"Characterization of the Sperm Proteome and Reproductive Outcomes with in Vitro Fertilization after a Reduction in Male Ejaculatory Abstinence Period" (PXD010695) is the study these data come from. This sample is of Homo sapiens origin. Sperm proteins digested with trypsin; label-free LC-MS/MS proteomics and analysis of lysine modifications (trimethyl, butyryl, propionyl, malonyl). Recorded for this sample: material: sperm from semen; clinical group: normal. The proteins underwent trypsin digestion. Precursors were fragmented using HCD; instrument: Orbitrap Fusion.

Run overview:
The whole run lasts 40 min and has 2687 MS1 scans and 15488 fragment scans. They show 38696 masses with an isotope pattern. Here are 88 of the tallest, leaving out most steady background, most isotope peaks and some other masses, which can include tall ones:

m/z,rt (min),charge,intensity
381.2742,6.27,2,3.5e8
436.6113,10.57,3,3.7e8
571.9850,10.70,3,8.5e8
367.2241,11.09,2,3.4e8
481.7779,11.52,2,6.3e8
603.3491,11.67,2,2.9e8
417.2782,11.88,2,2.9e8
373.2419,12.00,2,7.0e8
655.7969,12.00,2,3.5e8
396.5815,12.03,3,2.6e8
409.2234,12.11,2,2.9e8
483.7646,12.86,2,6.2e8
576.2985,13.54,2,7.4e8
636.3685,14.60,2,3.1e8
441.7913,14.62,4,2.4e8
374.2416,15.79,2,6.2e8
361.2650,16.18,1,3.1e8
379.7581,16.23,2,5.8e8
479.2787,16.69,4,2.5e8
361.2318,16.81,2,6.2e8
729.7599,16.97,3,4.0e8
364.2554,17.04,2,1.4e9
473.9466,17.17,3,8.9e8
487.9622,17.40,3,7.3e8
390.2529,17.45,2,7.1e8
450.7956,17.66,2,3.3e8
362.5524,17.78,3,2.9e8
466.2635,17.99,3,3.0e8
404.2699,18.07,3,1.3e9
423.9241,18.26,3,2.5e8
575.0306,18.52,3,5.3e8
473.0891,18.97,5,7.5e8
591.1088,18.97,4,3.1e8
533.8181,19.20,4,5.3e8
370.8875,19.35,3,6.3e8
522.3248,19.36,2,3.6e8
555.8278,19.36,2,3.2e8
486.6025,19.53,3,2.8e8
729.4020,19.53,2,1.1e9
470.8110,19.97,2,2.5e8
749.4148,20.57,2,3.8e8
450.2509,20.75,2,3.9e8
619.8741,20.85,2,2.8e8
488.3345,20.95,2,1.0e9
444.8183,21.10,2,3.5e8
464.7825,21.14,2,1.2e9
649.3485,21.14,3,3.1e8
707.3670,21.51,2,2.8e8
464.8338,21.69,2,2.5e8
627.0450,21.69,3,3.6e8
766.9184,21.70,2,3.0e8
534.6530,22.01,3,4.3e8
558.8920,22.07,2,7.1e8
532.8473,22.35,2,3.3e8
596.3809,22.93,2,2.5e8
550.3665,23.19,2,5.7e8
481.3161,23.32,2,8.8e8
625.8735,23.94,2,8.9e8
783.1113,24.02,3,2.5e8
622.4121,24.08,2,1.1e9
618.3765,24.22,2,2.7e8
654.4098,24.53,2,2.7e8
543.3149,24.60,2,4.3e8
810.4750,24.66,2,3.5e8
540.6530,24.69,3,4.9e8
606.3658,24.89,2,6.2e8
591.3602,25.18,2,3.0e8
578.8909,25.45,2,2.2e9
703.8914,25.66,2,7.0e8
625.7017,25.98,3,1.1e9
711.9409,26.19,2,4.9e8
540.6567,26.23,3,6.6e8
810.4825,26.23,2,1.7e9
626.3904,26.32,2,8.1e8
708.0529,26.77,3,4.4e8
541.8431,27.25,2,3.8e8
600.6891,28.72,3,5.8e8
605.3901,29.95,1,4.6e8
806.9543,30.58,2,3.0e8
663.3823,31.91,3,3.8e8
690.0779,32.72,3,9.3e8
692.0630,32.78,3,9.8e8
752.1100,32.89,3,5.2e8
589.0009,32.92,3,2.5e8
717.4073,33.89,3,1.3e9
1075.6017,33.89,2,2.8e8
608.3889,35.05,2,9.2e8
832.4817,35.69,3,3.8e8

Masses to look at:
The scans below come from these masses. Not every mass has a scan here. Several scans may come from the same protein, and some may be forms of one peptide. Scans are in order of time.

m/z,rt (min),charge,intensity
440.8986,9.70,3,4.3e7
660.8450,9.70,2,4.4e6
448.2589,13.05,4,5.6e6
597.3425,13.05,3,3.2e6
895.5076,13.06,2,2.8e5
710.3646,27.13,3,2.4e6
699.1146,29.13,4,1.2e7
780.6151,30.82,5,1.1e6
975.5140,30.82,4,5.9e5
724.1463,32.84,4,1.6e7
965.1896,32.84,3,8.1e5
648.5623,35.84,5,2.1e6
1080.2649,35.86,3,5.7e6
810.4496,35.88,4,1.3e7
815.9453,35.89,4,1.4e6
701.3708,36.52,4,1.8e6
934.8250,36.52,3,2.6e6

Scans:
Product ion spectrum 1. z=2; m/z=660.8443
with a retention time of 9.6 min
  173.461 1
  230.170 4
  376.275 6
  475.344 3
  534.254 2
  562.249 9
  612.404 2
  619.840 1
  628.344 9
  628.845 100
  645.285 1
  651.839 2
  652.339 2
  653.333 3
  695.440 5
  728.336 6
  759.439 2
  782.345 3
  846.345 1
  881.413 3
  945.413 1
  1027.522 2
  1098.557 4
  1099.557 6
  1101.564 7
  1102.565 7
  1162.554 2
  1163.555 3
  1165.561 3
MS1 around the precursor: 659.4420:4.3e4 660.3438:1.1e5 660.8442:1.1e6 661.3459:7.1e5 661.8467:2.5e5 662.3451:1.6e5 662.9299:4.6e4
Fragment matches: 376.28 (y1 +K(tmt)), 475.34 (y2 +V), 612.40 (y3 +H), 759.44 (y4 +M(ox)), 562.25 (b3 +(tmt)-GC(cam)D), 846.35 (b5 +M(ox)H), 945.41 (b6 +V), 695.44 (y4-CH4SO), 645.29 (b4-CH4SO), 782.35 (b5-CH4SO), 881.41 (b6-CH4SO), 534.25 (a3), 628.85 (prec-CH4SO²⁺), 651.84 (prec-H2O²⁺), 230.17 (intact tag), 652.34 (prec-H2O²⁺ isotope)
Leading candidate: (tmt)-GC(cam)DM(ox)HVK(tmt)
Assignment confidence: fairly high

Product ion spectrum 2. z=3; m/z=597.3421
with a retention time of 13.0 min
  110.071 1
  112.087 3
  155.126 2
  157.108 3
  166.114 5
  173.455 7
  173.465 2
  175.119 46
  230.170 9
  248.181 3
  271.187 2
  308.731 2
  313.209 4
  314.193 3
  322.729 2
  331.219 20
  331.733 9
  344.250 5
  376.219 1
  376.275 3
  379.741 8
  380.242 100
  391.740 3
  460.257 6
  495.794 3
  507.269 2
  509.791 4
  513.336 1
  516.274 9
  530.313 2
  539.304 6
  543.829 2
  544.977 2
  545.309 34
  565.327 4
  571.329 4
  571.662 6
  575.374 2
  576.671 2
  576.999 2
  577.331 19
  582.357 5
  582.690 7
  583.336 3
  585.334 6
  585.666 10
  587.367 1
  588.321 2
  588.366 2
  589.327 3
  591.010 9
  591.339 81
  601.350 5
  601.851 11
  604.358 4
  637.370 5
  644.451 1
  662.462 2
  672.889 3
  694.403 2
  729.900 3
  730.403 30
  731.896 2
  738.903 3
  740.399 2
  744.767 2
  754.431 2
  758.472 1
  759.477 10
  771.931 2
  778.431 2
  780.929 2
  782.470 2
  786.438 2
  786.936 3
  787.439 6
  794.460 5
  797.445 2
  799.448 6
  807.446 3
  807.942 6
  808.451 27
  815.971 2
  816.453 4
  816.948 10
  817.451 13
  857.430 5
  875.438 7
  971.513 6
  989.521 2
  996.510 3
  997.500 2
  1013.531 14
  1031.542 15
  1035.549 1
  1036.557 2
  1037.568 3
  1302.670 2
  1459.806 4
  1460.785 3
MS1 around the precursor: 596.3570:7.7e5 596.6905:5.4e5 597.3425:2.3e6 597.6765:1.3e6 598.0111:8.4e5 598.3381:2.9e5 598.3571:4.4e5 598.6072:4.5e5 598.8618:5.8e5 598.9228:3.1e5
Fragment matches: 175.12 (y1 +R), 331.22 (y2 +R), 166.11 (y2²⁺), 588.32 (y5 +AAD), 1031.54 (y9), 516.27 (y9²⁺), 644.45 (b2 +(tmt)-GK(tmt)), 322.73 (b2²⁺), 759.48 (b3 +N(deam)), 380.24 (b3²⁺), 460.26 (b4²⁺ +C(cam)), 509.79 (b5²⁺ +V), 545.31 (b6²⁺ +A), 601.85 (b7²⁺ +I), 637.37 (b8²⁺ +A), 672.89 (b9²⁺ +A), 1459.81 (b10 +D), 730.40 (b10²⁺), 808.45 (b11²⁺ +R), 157.11 (y1-H2O), 313.21 (y2-H2O), 314.19 (y2-NH3), 754.43 (y7-H2O), 1013.53 (y9-H2O), 507.27 (y9-H2O²⁺), 799.45 (b11-H2O²⁺), 591.34 (prec-H2O³⁺), 112.09 (R-NH3 immonium), 230.17 (intact tag)
Leading candidate: (tmt)-GK(tmt)N(deam)C(cam)VAIAADRR
Assignment confidence: high

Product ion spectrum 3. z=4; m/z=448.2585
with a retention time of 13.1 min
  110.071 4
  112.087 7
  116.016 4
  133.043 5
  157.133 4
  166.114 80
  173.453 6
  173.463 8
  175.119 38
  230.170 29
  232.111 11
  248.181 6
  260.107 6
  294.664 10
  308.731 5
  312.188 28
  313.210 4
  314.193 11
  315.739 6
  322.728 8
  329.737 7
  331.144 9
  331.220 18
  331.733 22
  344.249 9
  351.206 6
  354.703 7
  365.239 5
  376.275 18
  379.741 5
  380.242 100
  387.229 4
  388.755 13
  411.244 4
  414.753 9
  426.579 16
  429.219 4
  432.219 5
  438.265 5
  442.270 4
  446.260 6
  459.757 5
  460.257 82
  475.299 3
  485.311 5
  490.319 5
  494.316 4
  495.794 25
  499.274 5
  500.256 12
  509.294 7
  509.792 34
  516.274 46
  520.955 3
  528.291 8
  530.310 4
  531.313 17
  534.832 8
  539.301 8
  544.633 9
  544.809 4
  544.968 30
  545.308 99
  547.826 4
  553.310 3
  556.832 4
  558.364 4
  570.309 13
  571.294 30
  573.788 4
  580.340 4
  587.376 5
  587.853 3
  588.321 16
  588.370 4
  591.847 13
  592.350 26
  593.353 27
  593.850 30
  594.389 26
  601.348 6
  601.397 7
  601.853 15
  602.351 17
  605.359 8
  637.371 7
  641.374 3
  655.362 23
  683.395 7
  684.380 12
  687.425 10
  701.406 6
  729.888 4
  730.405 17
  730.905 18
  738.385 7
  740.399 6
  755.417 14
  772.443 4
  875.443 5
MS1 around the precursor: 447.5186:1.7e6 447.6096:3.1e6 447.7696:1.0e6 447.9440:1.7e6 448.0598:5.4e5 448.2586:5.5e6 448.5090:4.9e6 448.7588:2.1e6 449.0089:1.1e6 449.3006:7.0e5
The same neutral mass as scan 2, in a different charge state and at about the same time. Recurring here: scan 2's b7²⁺, b8²⁺, b10²⁺, y1, y2, y2²⁺, y5 and y9²⁺.
Fragment matches: 175.12 (y1 +R), 331.22 (y2 +R), 166.11 (y2²⁺), 588.32 (y5 +AAD), 294.66 (y5²⁺), 701.41 (y6 +I), 351.21 (y6²⁺), 772.44 (y7 +A), 516.27 (y9²⁺ +C(cam)V), 573.79 (y10²⁺ +N(deam)), 322.73 (b2²⁺ +(tmt)-GK(tmt)), 380.24 (b3²⁺ +N(deam)), 460.26 (b4²⁺ +C(cam)), 509.79 (b5²⁺ +V), 545.31 (b6²⁺ +A), 601.85 (b7²⁺ +I), 637.37 (b8²⁺ +A), 730.41 (b10²⁺ +AD), 539.30 (b11³⁺ +R), 313.21 (y2-H2O), 314.19 (y2-NH3), 429.22 (y3-NH3), 499.27 (y4-H2O), 500.26 (y4-NH3), 570.31 (y5-H2O), 571.29 (y5-NH3), 683.40 (y6-H2O), 684.38 (y6-NH3), 755.42 (y7-NH3), 232.11 (internal C(cam)V-CO), 260.11 (internal C(cam)V), 331.14 (internal C(cam)VA), 112.09 (R-NH3 immonium), 133.04 (C(cam) immonium), 230.17 (intact tag), 602.35 (b7²⁺ isotope), 730.91 (b10²⁺ isotope)
Leading candidate: (tmt)-GK(tmt)N(deam)C(cam)VAIAADRR
Assignment confidence: high

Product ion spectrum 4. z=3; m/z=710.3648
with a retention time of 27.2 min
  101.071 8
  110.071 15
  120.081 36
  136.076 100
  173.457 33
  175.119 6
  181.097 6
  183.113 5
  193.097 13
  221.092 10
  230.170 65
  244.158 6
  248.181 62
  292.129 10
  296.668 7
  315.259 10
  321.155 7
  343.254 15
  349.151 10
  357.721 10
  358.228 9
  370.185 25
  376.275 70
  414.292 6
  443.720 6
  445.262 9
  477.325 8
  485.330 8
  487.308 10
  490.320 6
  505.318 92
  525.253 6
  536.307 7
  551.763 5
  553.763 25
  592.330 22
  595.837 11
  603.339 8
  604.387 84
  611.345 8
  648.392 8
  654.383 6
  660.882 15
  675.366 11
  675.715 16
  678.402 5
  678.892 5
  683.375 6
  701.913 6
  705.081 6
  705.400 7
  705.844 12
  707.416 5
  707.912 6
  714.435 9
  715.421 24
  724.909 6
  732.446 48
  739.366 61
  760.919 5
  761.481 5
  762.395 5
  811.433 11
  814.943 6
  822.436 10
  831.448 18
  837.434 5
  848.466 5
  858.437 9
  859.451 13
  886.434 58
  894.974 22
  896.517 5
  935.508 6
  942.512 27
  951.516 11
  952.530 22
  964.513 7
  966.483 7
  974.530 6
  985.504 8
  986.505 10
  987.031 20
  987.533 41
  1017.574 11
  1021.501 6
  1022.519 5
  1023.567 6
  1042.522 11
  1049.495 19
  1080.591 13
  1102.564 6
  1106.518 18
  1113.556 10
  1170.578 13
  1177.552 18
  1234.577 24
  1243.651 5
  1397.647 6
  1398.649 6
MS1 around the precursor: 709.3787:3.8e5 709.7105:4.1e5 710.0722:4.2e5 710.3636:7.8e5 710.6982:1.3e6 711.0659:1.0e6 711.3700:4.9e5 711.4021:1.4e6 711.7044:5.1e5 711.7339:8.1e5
Fragment matches: 376.28 (y1 +K(tmt)), 505.32 (y2 +E), 604.39 (y3 +V), 732.45 (y4 +Q), 952.53 (y6 +GY), 1023.57 (y7 +A), 1080.59 (y8 +G), 1243.65 (y9 +Y), 358.23 (b1 +(tmt)-Q), 445.26 (b2 +S), 592.33 (b3 +F), 739.37 (b4 +M(ox)), 886.43 (b5 +F), 1049.50 (b6 +Y), 1106.52 (b7 +G), 1177.55 (b8 +A), 1234.58 (b9 +G), 1397.65 (b10 +Y), 487.31 (y2-H2O), 244.16 (y2-H2O²⁺), 714.44 (y4-H2O), 715.42 (y4-NH3), 357.72 (y4-H2O²⁺), 935.51 (y6-NH3), 675.37 (b4-CH4SO), 822.44 (b5-CH4SO), 985.50 (b6-CH4SO), 1042.52 (b7-CH4SO), 1113.56 (b8-CH4SO), 1170.58 (b9-CH4SO), 858.44 (a5), 1021.50 (a6), 193.10 (internal YG-CO), 221.09 (internal YG), 292.13 (internal YQ), 349.15 (internal GYQ), 101.07 (Q immonium), 120.08 (F immonium), 136.08 (Y immonium), 230.17 (intact tag), 1398.65 (b10 isotope)
Leading candidate: (tmt)-QSFM(ox)FYGAGYQVEK(tmt)
Assignment confidence: high

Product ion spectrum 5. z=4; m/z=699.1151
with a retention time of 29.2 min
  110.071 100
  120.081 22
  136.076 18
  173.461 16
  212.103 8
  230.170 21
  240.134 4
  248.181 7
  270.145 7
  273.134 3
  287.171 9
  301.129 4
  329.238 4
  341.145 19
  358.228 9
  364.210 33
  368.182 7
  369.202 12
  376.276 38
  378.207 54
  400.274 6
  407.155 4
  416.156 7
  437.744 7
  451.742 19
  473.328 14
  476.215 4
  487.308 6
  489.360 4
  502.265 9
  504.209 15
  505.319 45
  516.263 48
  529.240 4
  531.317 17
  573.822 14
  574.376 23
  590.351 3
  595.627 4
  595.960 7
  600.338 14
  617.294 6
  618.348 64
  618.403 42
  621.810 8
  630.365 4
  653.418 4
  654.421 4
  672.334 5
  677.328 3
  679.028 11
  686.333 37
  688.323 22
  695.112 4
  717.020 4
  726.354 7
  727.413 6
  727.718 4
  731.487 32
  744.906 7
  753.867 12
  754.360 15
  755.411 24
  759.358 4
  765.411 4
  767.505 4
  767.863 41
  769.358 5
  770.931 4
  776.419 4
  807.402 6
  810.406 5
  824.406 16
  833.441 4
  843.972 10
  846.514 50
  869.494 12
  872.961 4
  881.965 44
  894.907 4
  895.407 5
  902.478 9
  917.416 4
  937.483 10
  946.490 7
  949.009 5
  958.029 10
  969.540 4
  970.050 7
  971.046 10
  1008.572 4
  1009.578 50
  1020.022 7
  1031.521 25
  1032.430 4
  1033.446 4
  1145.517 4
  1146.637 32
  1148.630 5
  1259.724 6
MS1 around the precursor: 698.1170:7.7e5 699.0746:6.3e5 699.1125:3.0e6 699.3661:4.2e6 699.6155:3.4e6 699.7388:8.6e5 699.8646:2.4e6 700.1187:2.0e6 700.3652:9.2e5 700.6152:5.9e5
Fragment matches: 376.28 (y1 +K(tmt)), 505.32 (y2 +E), 618.40 (y3 +L), 731.49 (y4 +L), 846.51 (y5 +D), 1009.58 (y6 +Y), 1146.64 (y7 +H), 573.82 (y7²⁺), 1259.72 (y8 +I), 630.37 (y8²⁺), 776.42 (y10²⁺ +EY), 833.44 (y11²⁺ +N), 881.97 (y12²⁺ +P), 946.49 (y13²⁺ +E), 1020.02 (y14²⁺ +F), 329.24 (b1 +(tmt)-V), 400.27 (b2 +A), 531.32 (b3 +M), 618.35 (b4 +S), 755.41 (b5 +H), 378.21 (b5²⁺), 902.48 (b6 +F), 451.74 (b6²⁺), 1031.52 (b7 +E), 516.26 (b7²⁺), 621.81 (b9²⁺ +PN), 686.33 (b10²⁺ +E), 767.86 (b11²⁺ +Y), 824.41 (b12²⁺ +I), 595.63 (b13³⁺ +H), 688.32 (b15³⁺ +YD), 487.31 (y2-H2O), 872.96 (y12-H2O²⁺), 937.48 (y13-H2O²⁺), 600.34 (b4-H2O), 369.20 (b5-H2O²⁺), 677.33 (b10-H2O²⁺), 759.36 (b11-NH3²⁺), 590.35 (a4), 727.41 (a5), 212.10 (internal PN), 273.13 (internal HY-CO), 301.13 (internal HY), 341.15 (internal EPN), 407.16 (internal NEY), 416.16 (internal HYD), 504.21 (internal PNEY), 529.24 (internal IHYD), 617.29 (internal PNEYI), 110.07 (H immonium), 120.08 (F immonium), 136.08 (Y immonium), 230.17 (intact tag), 595.96 (b13³⁺ isotope)
Leading candidate: (tmt)-VAMSHFEPNEYIHYDLLEK(tmt)
Assignment confidence: high

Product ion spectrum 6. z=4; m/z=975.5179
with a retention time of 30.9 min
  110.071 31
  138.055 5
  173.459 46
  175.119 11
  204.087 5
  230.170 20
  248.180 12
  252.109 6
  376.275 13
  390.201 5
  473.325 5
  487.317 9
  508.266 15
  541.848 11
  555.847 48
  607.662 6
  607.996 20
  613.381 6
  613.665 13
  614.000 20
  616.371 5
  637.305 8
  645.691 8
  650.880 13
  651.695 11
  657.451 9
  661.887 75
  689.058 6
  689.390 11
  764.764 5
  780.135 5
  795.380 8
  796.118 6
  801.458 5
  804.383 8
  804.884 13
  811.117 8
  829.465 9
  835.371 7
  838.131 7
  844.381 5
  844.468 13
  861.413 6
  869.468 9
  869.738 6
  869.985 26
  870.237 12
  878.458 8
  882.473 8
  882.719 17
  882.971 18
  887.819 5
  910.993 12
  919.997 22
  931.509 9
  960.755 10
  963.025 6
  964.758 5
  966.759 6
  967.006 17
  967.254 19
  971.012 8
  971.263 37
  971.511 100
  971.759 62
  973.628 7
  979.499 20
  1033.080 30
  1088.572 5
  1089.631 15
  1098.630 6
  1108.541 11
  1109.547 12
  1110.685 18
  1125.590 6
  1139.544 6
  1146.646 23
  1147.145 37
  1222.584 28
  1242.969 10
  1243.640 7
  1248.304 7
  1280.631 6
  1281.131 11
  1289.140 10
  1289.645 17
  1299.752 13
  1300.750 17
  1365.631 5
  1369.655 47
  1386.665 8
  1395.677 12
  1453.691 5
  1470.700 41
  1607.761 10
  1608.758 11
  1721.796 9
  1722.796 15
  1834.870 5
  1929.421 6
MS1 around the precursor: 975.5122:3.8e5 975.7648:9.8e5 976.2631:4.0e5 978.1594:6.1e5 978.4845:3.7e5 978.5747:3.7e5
Fragment matches: 175.12 (y1 +R), 508.27 (y3 +WF), 637.31 (y4 +E), 878.46 (y6 +QI), 979.50 (y7 +T), 1108.54 (y8 +E), 1222.58 (y9 +N), 1369.66 (y10 +F), 1470.70 (y11 +T), 1607.76 (y12 +H), 804.38 (y12²⁺), 1721.80 (y13 +N), 861.41 (y13²⁺), 1834.87 (y14 +L), 1289.14 (y21²⁺), 390.20 (b1 +(tmt)-C(cam)), 616.37 (b3 +II), 973.63 (b4 +K(tmt)), 487.32 (b4²⁺), 1110.69 (b5 +H), 555.85 (b5²⁺), 661.89 (b7²⁺ +PN(deam)), 869.47 (b11²⁺), 920.00 (b12²⁺ +T), 613.67 (b12³⁺), 1033.08 (b14²⁺ +IL), 689.06 (b14³⁺), 1089.63 (b15²⁺ +L), 1146.65 (b16²⁺ +N), 764.76 (b16³⁺), 795.38 (y12-H2O²⁺), 1280.63 (y21-NH3²⁺), 1386.67 (y23-NH3²⁺), 910.99 (b12-H2O²⁺), 971.01 (prec-H2O⁴⁺), 971.26 (prec-NH3⁴⁺), 252.11 (internal NH), 110.07 (H immonium), 230.17 (intact tag), 614.00 (b12³⁺ isotope), 689.39 (b14³⁺ isotope), 804.88 (y12²⁺ isotope), 971.51 (prec-NH3⁴⁺ isotope), 971.76 (prec-NH3⁴⁺ 2nd isotope), 1109.55 (y8 isotope), 1147.15 (b16²⁺ isotope), 1281.13 (y21-NH3²⁺ isotope), 1289.65 (y21²⁺ isotope), 1608.76 (y12 isotope), 1722.80 (y13 isotope)
Leading candidate: (tmt)-C(cam)IIK(tmt)HPN(deam)GTQETILLNHTFNETQIEWFR
Assignment confidence: high

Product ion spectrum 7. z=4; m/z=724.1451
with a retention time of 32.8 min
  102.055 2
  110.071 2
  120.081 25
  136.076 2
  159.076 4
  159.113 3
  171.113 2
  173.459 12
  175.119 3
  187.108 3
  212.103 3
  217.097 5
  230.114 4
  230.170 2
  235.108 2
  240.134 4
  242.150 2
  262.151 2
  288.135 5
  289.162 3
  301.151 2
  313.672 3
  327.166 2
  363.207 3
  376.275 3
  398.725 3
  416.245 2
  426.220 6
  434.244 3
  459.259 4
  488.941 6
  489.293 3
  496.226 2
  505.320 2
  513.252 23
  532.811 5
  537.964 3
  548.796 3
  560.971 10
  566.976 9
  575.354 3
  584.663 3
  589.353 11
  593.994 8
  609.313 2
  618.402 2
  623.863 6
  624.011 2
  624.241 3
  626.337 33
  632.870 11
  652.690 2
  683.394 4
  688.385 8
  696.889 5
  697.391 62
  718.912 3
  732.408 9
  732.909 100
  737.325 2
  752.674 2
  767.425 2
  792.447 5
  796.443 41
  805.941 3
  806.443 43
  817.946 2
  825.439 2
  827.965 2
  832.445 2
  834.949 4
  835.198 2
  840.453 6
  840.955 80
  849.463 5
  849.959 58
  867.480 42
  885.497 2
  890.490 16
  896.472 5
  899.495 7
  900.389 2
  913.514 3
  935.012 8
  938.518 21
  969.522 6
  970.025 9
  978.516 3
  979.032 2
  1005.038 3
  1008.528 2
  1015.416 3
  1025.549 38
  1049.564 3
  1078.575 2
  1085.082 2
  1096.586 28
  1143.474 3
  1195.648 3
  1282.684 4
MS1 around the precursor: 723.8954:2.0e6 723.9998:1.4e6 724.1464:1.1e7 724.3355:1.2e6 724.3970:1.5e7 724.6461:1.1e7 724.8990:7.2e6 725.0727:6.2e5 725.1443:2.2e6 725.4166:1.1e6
Fragment matches: 175.12 (y1 +R), 289.16 (y2 +N), 426.22 (y3 +H), 513.25 (y4 +S), 626.34 (y5 +L), 313.67 (y5²⁺), 363.21 (y6²⁺ +V), 796.44 (y7 +A), 398.73 (y7²⁺), 867.48 (y8 +A), 434.24 (y8²⁺), 938.52 (y9 +A), 1025.55 (y10 +S), 1096.59 (y11 +A), 548.80 (y11²⁺), 1195.65 (y12 +V), 1282.68 (y13 +S), 489.29 (b4²⁺), 532.81 (b5²⁺ +S), 589.35 (b6²⁺ +L), 632.87 (b7²⁺ +S), 697.39 (b8²⁺ +E), 732.91 (b9²⁺ +A), 806.44 (b10²⁺ +F), 849.96 (b11²⁺ +S), 899.50 (b12²⁺ +V), 935.01 (b13²⁺ +A), 1049.56 (b16²⁺ +SAA), 1085.08 (b17²⁺ +A), 496.23 (y4-NH3), 609.31 (y5-NH3), 849.46 (y8-H2O), 1008.53 (y10-NH3), 1078.58 (y11-H2O), 623.86 (b7-H2O²⁺), 688.39 (b8-H2O²⁺), 840.96 (b11-H2O²⁺), 890.49 (b12-H2O²⁺), 969.52 (b14-H2O²⁺), 1005.04 (b15-H2O²⁺), 159.08 (internal AS), 159.11 (internal SV-CO), 171.11 (internal VA), 187.11 (internal SV), 212.10 (internal ASA-H2O), 217.10 (internal FS-H2O), 230.11 (internal ASA), 235.11 (internal FS), 242.15 (internal AAV), 301.15 (internal ASAA), 102.06 (E immonium), 110.07 (H immonium), 120.08 (F immonium), 230.17 (intact tag), 970.03 (b14-H2O²⁺ isotope)
Leading candidate: (tmt)-K(tmt)NFESLSEAFSVASAAAVLSHNR
Assignment confidence: high

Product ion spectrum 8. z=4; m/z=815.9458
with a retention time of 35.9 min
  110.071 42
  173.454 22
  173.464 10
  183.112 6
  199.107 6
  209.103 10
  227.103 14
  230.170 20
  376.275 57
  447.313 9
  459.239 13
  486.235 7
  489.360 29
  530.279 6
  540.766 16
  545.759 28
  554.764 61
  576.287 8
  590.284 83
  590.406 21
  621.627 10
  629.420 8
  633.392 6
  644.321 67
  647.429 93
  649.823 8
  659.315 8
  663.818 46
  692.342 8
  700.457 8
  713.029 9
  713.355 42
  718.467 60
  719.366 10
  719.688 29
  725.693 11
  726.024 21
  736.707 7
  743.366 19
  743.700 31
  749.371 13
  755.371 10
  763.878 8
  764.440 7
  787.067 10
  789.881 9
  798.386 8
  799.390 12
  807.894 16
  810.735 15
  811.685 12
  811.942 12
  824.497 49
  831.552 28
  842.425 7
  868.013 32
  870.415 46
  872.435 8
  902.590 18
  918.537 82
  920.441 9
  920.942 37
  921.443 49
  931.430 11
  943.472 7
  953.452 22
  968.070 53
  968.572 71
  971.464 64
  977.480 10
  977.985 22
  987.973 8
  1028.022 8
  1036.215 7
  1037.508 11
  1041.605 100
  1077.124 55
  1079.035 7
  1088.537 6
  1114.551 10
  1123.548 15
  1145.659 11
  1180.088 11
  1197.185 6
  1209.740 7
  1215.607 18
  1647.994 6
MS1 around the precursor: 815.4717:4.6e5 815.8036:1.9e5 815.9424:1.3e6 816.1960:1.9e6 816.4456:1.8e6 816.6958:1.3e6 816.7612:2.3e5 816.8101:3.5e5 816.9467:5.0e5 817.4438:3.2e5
Fragment matches: 376.28 (y1 +K(tmt)), 489.36 (y2 +L), 590.41 (y3 +T), 647.43 (y4 +G), 718.47 (y5 +A), 831.55 (y6 +I), 902.59 (y7 +A), 700.46 (y12²⁺), 1647.99 (y14 +PE(na)), 824.50 (y14²⁺), 868.01 (y15²⁺ +S), 918.54 (y16²⁺ +T), 968.07 (y17²⁺ +V), 1041.61 (y18²⁺ +F), 1077.12 (y19²⁺ +A), 1145.66 (y20²⁺ +H), 459.24 (b2 +(tmt)-ND), 530.28 (b3 +A), 644.32 (b4 +N), 870.42 (b6 +PE), 971.46 (b7 +T), 554.76 (b8²⁺ +H), 590.28 (b9²⁺ +A), 663.82 (b10²⁺ +F), 713.36 (b11²⁺ +V), 763.88 (b12²⁺ +T), 931.43 (b15²⁺ +SPE(na)), 987.97 (b16²⁺ +I), 1037.51 (b17²⁺ +V), 1123.55 (b19²⁺ +TA), 1180.09 (b20²⁺ +L), 1215.61 (b21²⁺ +A), 629.42 (y4-H2O), 953.45 (b7-H2O), 545.76 (b8-H2O²⁺), 798.39 (b13-H2O²⁺), 1079.04 (b18-H2O²⁺), 1114.55 (b19-H2O²⁺), 842.43 (a6), 943.47 (a7), 811.69 (prec-NH3⁴⁺), 199.11 (internal PE-CO), 209.10 (internal HA), 227.10 (internal PE), 110.07 (H immonium), 230.17 (intact tag), 811.94 (prec-NH3⁴⁺ isotope), 968.57 (y17²⁺ isotope)
Leading candidate: (tmt)-NDANPETHAFVTSPEIVTALAIAGTLK(tmt) plus a sodium ion in place of a proton (+21.982 Da), site not determined
Assignment confidence: fairly high

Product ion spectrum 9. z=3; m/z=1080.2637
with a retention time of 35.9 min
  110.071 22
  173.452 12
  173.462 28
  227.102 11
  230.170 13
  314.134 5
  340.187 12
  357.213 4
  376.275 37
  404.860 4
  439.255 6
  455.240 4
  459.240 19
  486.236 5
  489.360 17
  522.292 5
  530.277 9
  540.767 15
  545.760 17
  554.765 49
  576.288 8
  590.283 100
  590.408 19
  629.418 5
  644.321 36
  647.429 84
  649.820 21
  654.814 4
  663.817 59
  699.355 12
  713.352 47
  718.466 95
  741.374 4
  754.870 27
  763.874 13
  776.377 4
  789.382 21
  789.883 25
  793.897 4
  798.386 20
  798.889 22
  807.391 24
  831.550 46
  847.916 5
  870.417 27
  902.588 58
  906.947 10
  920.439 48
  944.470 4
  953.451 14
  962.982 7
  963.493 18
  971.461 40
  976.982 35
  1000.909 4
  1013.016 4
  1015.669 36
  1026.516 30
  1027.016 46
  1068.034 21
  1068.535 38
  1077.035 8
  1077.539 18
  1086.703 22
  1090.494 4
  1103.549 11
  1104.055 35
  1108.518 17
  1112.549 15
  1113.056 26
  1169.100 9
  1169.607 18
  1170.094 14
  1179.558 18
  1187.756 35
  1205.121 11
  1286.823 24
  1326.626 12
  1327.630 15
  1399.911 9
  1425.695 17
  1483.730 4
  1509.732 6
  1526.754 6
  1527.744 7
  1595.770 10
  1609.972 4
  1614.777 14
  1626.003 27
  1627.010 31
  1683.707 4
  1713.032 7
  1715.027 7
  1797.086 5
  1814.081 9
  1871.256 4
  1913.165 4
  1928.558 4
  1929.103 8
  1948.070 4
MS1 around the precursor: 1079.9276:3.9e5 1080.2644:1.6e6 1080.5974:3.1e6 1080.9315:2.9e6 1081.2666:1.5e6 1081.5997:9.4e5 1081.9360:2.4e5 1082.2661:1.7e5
Relative to scan 8, this peptide measures about 21.98 Da lighter. Shared peaks include that scan's b12²⁺, y1, y2, y3, y4, y5, y6 and y7. Shifted by that mass, divided by the ion's charge: scan 8's b15²⁺ to 920.44, b16²⁺ to 976.98, b17²⁺ to 1026.52, b19²⁺ to 1112.55, b20²⁺ to 1169.10.
Fragment matches: 376.28 (y1 +K(tmt)), 489.36 (y2 +L), 590.41 (y3 +T), 647.43 (y4 +G), 718.47 (y5 +A), 831.55 (y6 +I), 902.59 (y7 +A), 1015.67 (y8 +L), 1086.70 (y9 +A), 1187.76 (y10 +T), 1286.82 (y11 +V), 1399.91 (y12 +I), 1626.00 (y14 +PE), 1713.03 (y15 +S), 1814.08 (y16 +T), 1913.17 (y17 +V), 459.24 (b2 +(tmt)-ND), 530.28 (b3 +A), 644.32 (b4 +N), 741.37 (b5 +P), 870.42 (b6 +E), 971.46 (b7 +T), 1108.52 (b8 +H), 554.77 (b8²⁺), 1179.56 (b9 +A), 590.28 (b9²⁺), 1326.63 (b10 +F), 663.82 (b10²⁺), 1425.70 (b11 +V), 713.35 (b11²⁺), 1526.75 (b12 +T), 763.87 (b12²⁺), 807.39 (b13²⁺ +S), 920.44 (b15²⁺ +PE), 976.98 (b16²⁺ +I), 1026.52 (b17²⁺ +V), 1077.04 (b18²⁺ +T), 1112.55 (b19²⁺ +A), 1169.10 (b20²⁺ +L), 629.42 (y4-H2O), 953.45 (b7-H2O), 545.76 (b8-H2O²⁺), 654.81 (b10-H2O²⁺), 754.87 (b12-H2O²⁺), 1595.77 (b13-H2O), 798.39 (b13-H2O²⁺), 1068.03 (b18-H2O²⁺), 1068.54 (b18-NH3²⁺), 1103.55 (b19-H2O²⁺), 1104.06 (b19-NH3²⁺), 227.10 (internal PE), 314.13 (internal SPE), 340.19 (internal PEI), 357.21 (internal TALA), 439.26 (internal PEIV), 455.24 (internal HAFV), 110.07 (H immonium), 230.17 (intact tag), 798.89 (b13-H2O²⁺ isotope), 1027.02 (b17²⁺ isotope), 1077.54 (b18²⁺ isotope), 1113.06 (b19²⁺ isotope), 1169.61 (b20²⁺ isotope), 1327.63 (b10 isotope), 1627.01 (y14 isotope)
Leading candidate: (tmt)-NDANPETHAFVTSPEIVTALAIAGTLK(tmt)
Assignment confidence: high

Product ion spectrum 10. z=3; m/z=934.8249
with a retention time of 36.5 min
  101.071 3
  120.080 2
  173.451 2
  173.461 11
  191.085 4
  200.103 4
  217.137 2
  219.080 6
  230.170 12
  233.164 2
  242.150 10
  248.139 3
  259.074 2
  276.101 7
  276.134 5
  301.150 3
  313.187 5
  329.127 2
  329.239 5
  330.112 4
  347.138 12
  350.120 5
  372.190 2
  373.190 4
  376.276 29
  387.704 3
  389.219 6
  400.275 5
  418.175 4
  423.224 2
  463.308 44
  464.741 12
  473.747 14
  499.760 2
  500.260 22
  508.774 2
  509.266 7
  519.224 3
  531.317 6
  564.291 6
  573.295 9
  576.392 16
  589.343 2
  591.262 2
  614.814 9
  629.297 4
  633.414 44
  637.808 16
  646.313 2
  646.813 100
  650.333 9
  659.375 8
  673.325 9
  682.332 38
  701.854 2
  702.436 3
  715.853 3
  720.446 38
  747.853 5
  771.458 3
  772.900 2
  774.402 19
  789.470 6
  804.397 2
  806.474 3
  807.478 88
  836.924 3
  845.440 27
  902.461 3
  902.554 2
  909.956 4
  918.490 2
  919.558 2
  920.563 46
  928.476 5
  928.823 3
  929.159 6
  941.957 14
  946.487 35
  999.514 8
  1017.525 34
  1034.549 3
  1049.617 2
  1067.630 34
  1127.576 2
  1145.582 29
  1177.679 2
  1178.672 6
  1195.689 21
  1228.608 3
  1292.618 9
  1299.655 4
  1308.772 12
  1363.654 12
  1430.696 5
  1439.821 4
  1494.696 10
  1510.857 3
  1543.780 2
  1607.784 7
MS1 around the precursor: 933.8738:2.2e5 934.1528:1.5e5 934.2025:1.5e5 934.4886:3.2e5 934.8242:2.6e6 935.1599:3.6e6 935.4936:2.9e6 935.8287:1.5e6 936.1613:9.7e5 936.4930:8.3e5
Fragment matches: 376.28 (y1 +K(tmt)), 463.31 (y2 +S), 576.39 (y3 +L), 633.41 (y4 +G), 720.45 (y5 +S), 807.48 (y6 +S), 920.56 (y7 +I), 1067.63 (y8 +F), 1195.69 (y9 +Q), 1308.77 (y10 +L), 1439.82 (y11 +M), 1510.86 (y12 +A), 329.24 (b1 +(tmt)-V), 400.28 (b2 +A), 531.32 (b3 +M), 659.38 (b4 +Q), 774.40 (b5 +D), 845.44 (b6 +A), 946.49 (b7 +T), 1017.53 (b8 +A), 1145.58 (b9 +Q), 1292.62 (b10 +M(ox)), 1363.65 (b11 +A), 1494.70 (b12 +M), 1607.78 (b13 +L), 702.44 (y5-H2O), 789.47 (y6-H2O), 902.55 (y7-H2O), 1049.62 (y8-H2O), 1177.68 (y9-H2O), 1178.67 (y9-NH3), 589.34 (y9-H2O²⁺), 1228.61 (y21-H2O²⁺), 928.48 (b7-H2O), 999.51 (b8-H2O), 1127.58 (b9-H2O), 1299.66 (b11-CH4SO), 1430.70 (b12-CH4SO), 1543.78 (b13-CH4SO), 918.49 (a7), 928.82 (prec-H2O³⁺), 929.16 (prec-NH3³⁺), 191.09 (internal M(ox)A-CO), 200.10 (internal AQ), 219.08 (internal M(ox)A), 242.15 (internal LQ), 248.14 (internal QF-CO), 276.10 (internal QM(ox)), 276.13 (internal QF), 301.15 (internal TAQ), 347.14 (internal AQM(ox)), 350.12 (internal M(ox)AM), 372.19 (internal ATAQ), 373.19 (internal MLQ), 389.22 (internal LQF), 418.18 (internal AQM(ox)A), 101.07 (Q immonium), 120.08 (F immonium), 230.17 (intact tag)
Leading candidate: (tmt)-VAMQDATAQM(ox)AMLQFISSGLSK(tmt)
Assignment confidence: high

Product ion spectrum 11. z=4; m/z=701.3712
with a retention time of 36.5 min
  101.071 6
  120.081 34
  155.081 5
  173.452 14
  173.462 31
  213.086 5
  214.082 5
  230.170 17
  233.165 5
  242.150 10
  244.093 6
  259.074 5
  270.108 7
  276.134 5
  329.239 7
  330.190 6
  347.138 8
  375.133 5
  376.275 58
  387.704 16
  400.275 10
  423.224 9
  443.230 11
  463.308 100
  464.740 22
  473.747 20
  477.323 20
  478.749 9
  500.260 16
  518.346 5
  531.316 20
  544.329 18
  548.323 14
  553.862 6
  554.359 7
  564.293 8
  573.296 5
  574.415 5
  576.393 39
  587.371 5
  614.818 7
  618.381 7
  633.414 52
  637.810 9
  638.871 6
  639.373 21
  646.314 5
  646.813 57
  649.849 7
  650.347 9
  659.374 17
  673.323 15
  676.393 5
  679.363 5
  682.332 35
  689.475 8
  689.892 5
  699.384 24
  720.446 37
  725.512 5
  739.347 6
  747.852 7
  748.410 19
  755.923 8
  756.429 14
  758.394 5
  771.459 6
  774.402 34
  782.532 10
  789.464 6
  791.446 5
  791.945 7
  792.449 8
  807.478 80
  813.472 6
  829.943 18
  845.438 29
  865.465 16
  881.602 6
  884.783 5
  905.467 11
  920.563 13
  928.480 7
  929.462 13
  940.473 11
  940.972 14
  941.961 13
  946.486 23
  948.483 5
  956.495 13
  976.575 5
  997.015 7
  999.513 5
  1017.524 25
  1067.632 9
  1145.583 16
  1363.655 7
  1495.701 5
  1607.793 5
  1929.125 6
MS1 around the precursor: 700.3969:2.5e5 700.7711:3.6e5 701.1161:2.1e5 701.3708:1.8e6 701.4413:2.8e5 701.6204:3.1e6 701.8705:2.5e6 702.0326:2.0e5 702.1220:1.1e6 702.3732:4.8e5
The same neutral mass as scan 10, at another charge and at about the same time. Shared peaks include scan 10's y1, y2, y3, y4, y5, y6, y7 and y8.
Fragment matches: 376.28 (y1 +K(tmt)), 463.31 (y2 +S), 576.39 (y3 +L), 633.41 (y4 +G), 720.45 (y5 +S), 807.48 (y6 +S), 920.56 (y7 +I), 1067.63 (y8 +F), 755.92 (y12²⁺), 329.24 (b1 +(tmt)-V), 400.28 (b2 +A), 531.32 (b3 +M), 659.37 (b4 +Q), 774.40 (b5 +D), 845.44 (b6 +A), 946.49 (b7 +T), 1017.52 (b8 +A), 1145.58 (b9 +Q), 1363.66 (b11 +M(ox)A), 1607.79 (b13 +ML), 789.46 (y6-H2O), 928.48 (b7-H2O), 929.46 (b7-NH3), 999.51 (b8-H2O), 242.15 (internal LQ), 244.09 (internal QD), 276.13 (internal QF), 347.14 (internal AQM(ox)), 375.13 (internal MQD), 101.07 (Q immonium), 120.08 (F immonium), 230.17 (intact tag), 756.43 (y12²⁺ isotope)
Leading candidate: (tmt)-VAMQDATAQM(ox)AMLQFISSGLSK(tmt)
Assignment confidence: high
Probably co-isolated: (tmt)-VVALIGVATAADTLVTK(tmt)/3 at m/z 700.77, with 477.32 (y2), 689.48 (y4), 725.51 (b5), 782.53 (b6), 881.60 (b7)

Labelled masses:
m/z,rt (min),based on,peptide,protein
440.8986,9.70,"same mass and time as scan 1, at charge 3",(tmt)-GC(cam)DM(ox)HVK(tmt),SPACA5
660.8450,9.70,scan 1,(tmt)-GC(cam)DM(ox)HVK(tmt),SPACA5
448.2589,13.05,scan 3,(tmt)-GK(tmt)N(deam)C(cam)VAIAADRR,PSMB3
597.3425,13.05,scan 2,(tmt)-GK(tmt)N(deam)C(cam)VAIAADRR,PSMB3
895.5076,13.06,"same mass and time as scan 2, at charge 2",(tmt)-GK(tmt)N(deam)C(cam)VAIAADRR,PSMB3
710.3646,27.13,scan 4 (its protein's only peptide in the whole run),(tmt)-QSFM(ox)FYGAGYQVEK(tmt),TMPRSS2 (rests on one peptide)
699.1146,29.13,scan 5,(tmt)-VAMSHFEPNEYIHYDLLEK(tmt),ACO2
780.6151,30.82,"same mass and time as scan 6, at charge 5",(tmt)-C(cam)IIK(tmt)HPN(deam)GTQETILLNHTFNETQIEWFR,ACO2
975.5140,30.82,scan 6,(tmt)-C(cam)IIK(tmt)HPN(deam)GTQETILLNHTFNETQIEWFR,ACO2
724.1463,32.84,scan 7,(tmt)-K(tmt)NFESLSEAFSVASAAAVLSHNR,RPN2
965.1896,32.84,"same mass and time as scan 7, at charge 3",(tmt)-K(tmt)NFESLSEAFSVASAAAVLSHNR,RPN2
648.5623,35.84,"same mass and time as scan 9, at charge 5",(tmt)-NDANPETHAFVTSPEIVTALAIAGTLK(tmt),ACO2
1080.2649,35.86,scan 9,(tmt)-NDANPETHAFVTSPEIVTALAIAGTLK(tmt),ACO2
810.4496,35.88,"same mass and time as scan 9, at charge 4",(tmt)-NDANPETHAFVTSPEIVTALAIAGTLK(tmt),ACO2
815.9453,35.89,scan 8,"(tmt)-NDANPETHAFVTSPEIVTALAIAGTLK(tmt) plus a sodium ion in place of a proton (+21.982 Da), site not determined",ACO2
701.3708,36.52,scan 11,(tmt)-VAMQDATAQM(ox)AMLQFISSGLSK(tmt),ACO2
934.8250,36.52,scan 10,(tmt)-VAMQDATAQM(ox)AMLQFISSGLSK(tmt),ACO2

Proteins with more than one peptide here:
- Scans 5, 6, 8, 9, 10 and 11: 4 peptides of Aconitate hydratase, mitochondrial (ACO2, Q99798). These scans cover residues 32-50, 96-117, 480-506 and 740-767 of its 780 residues.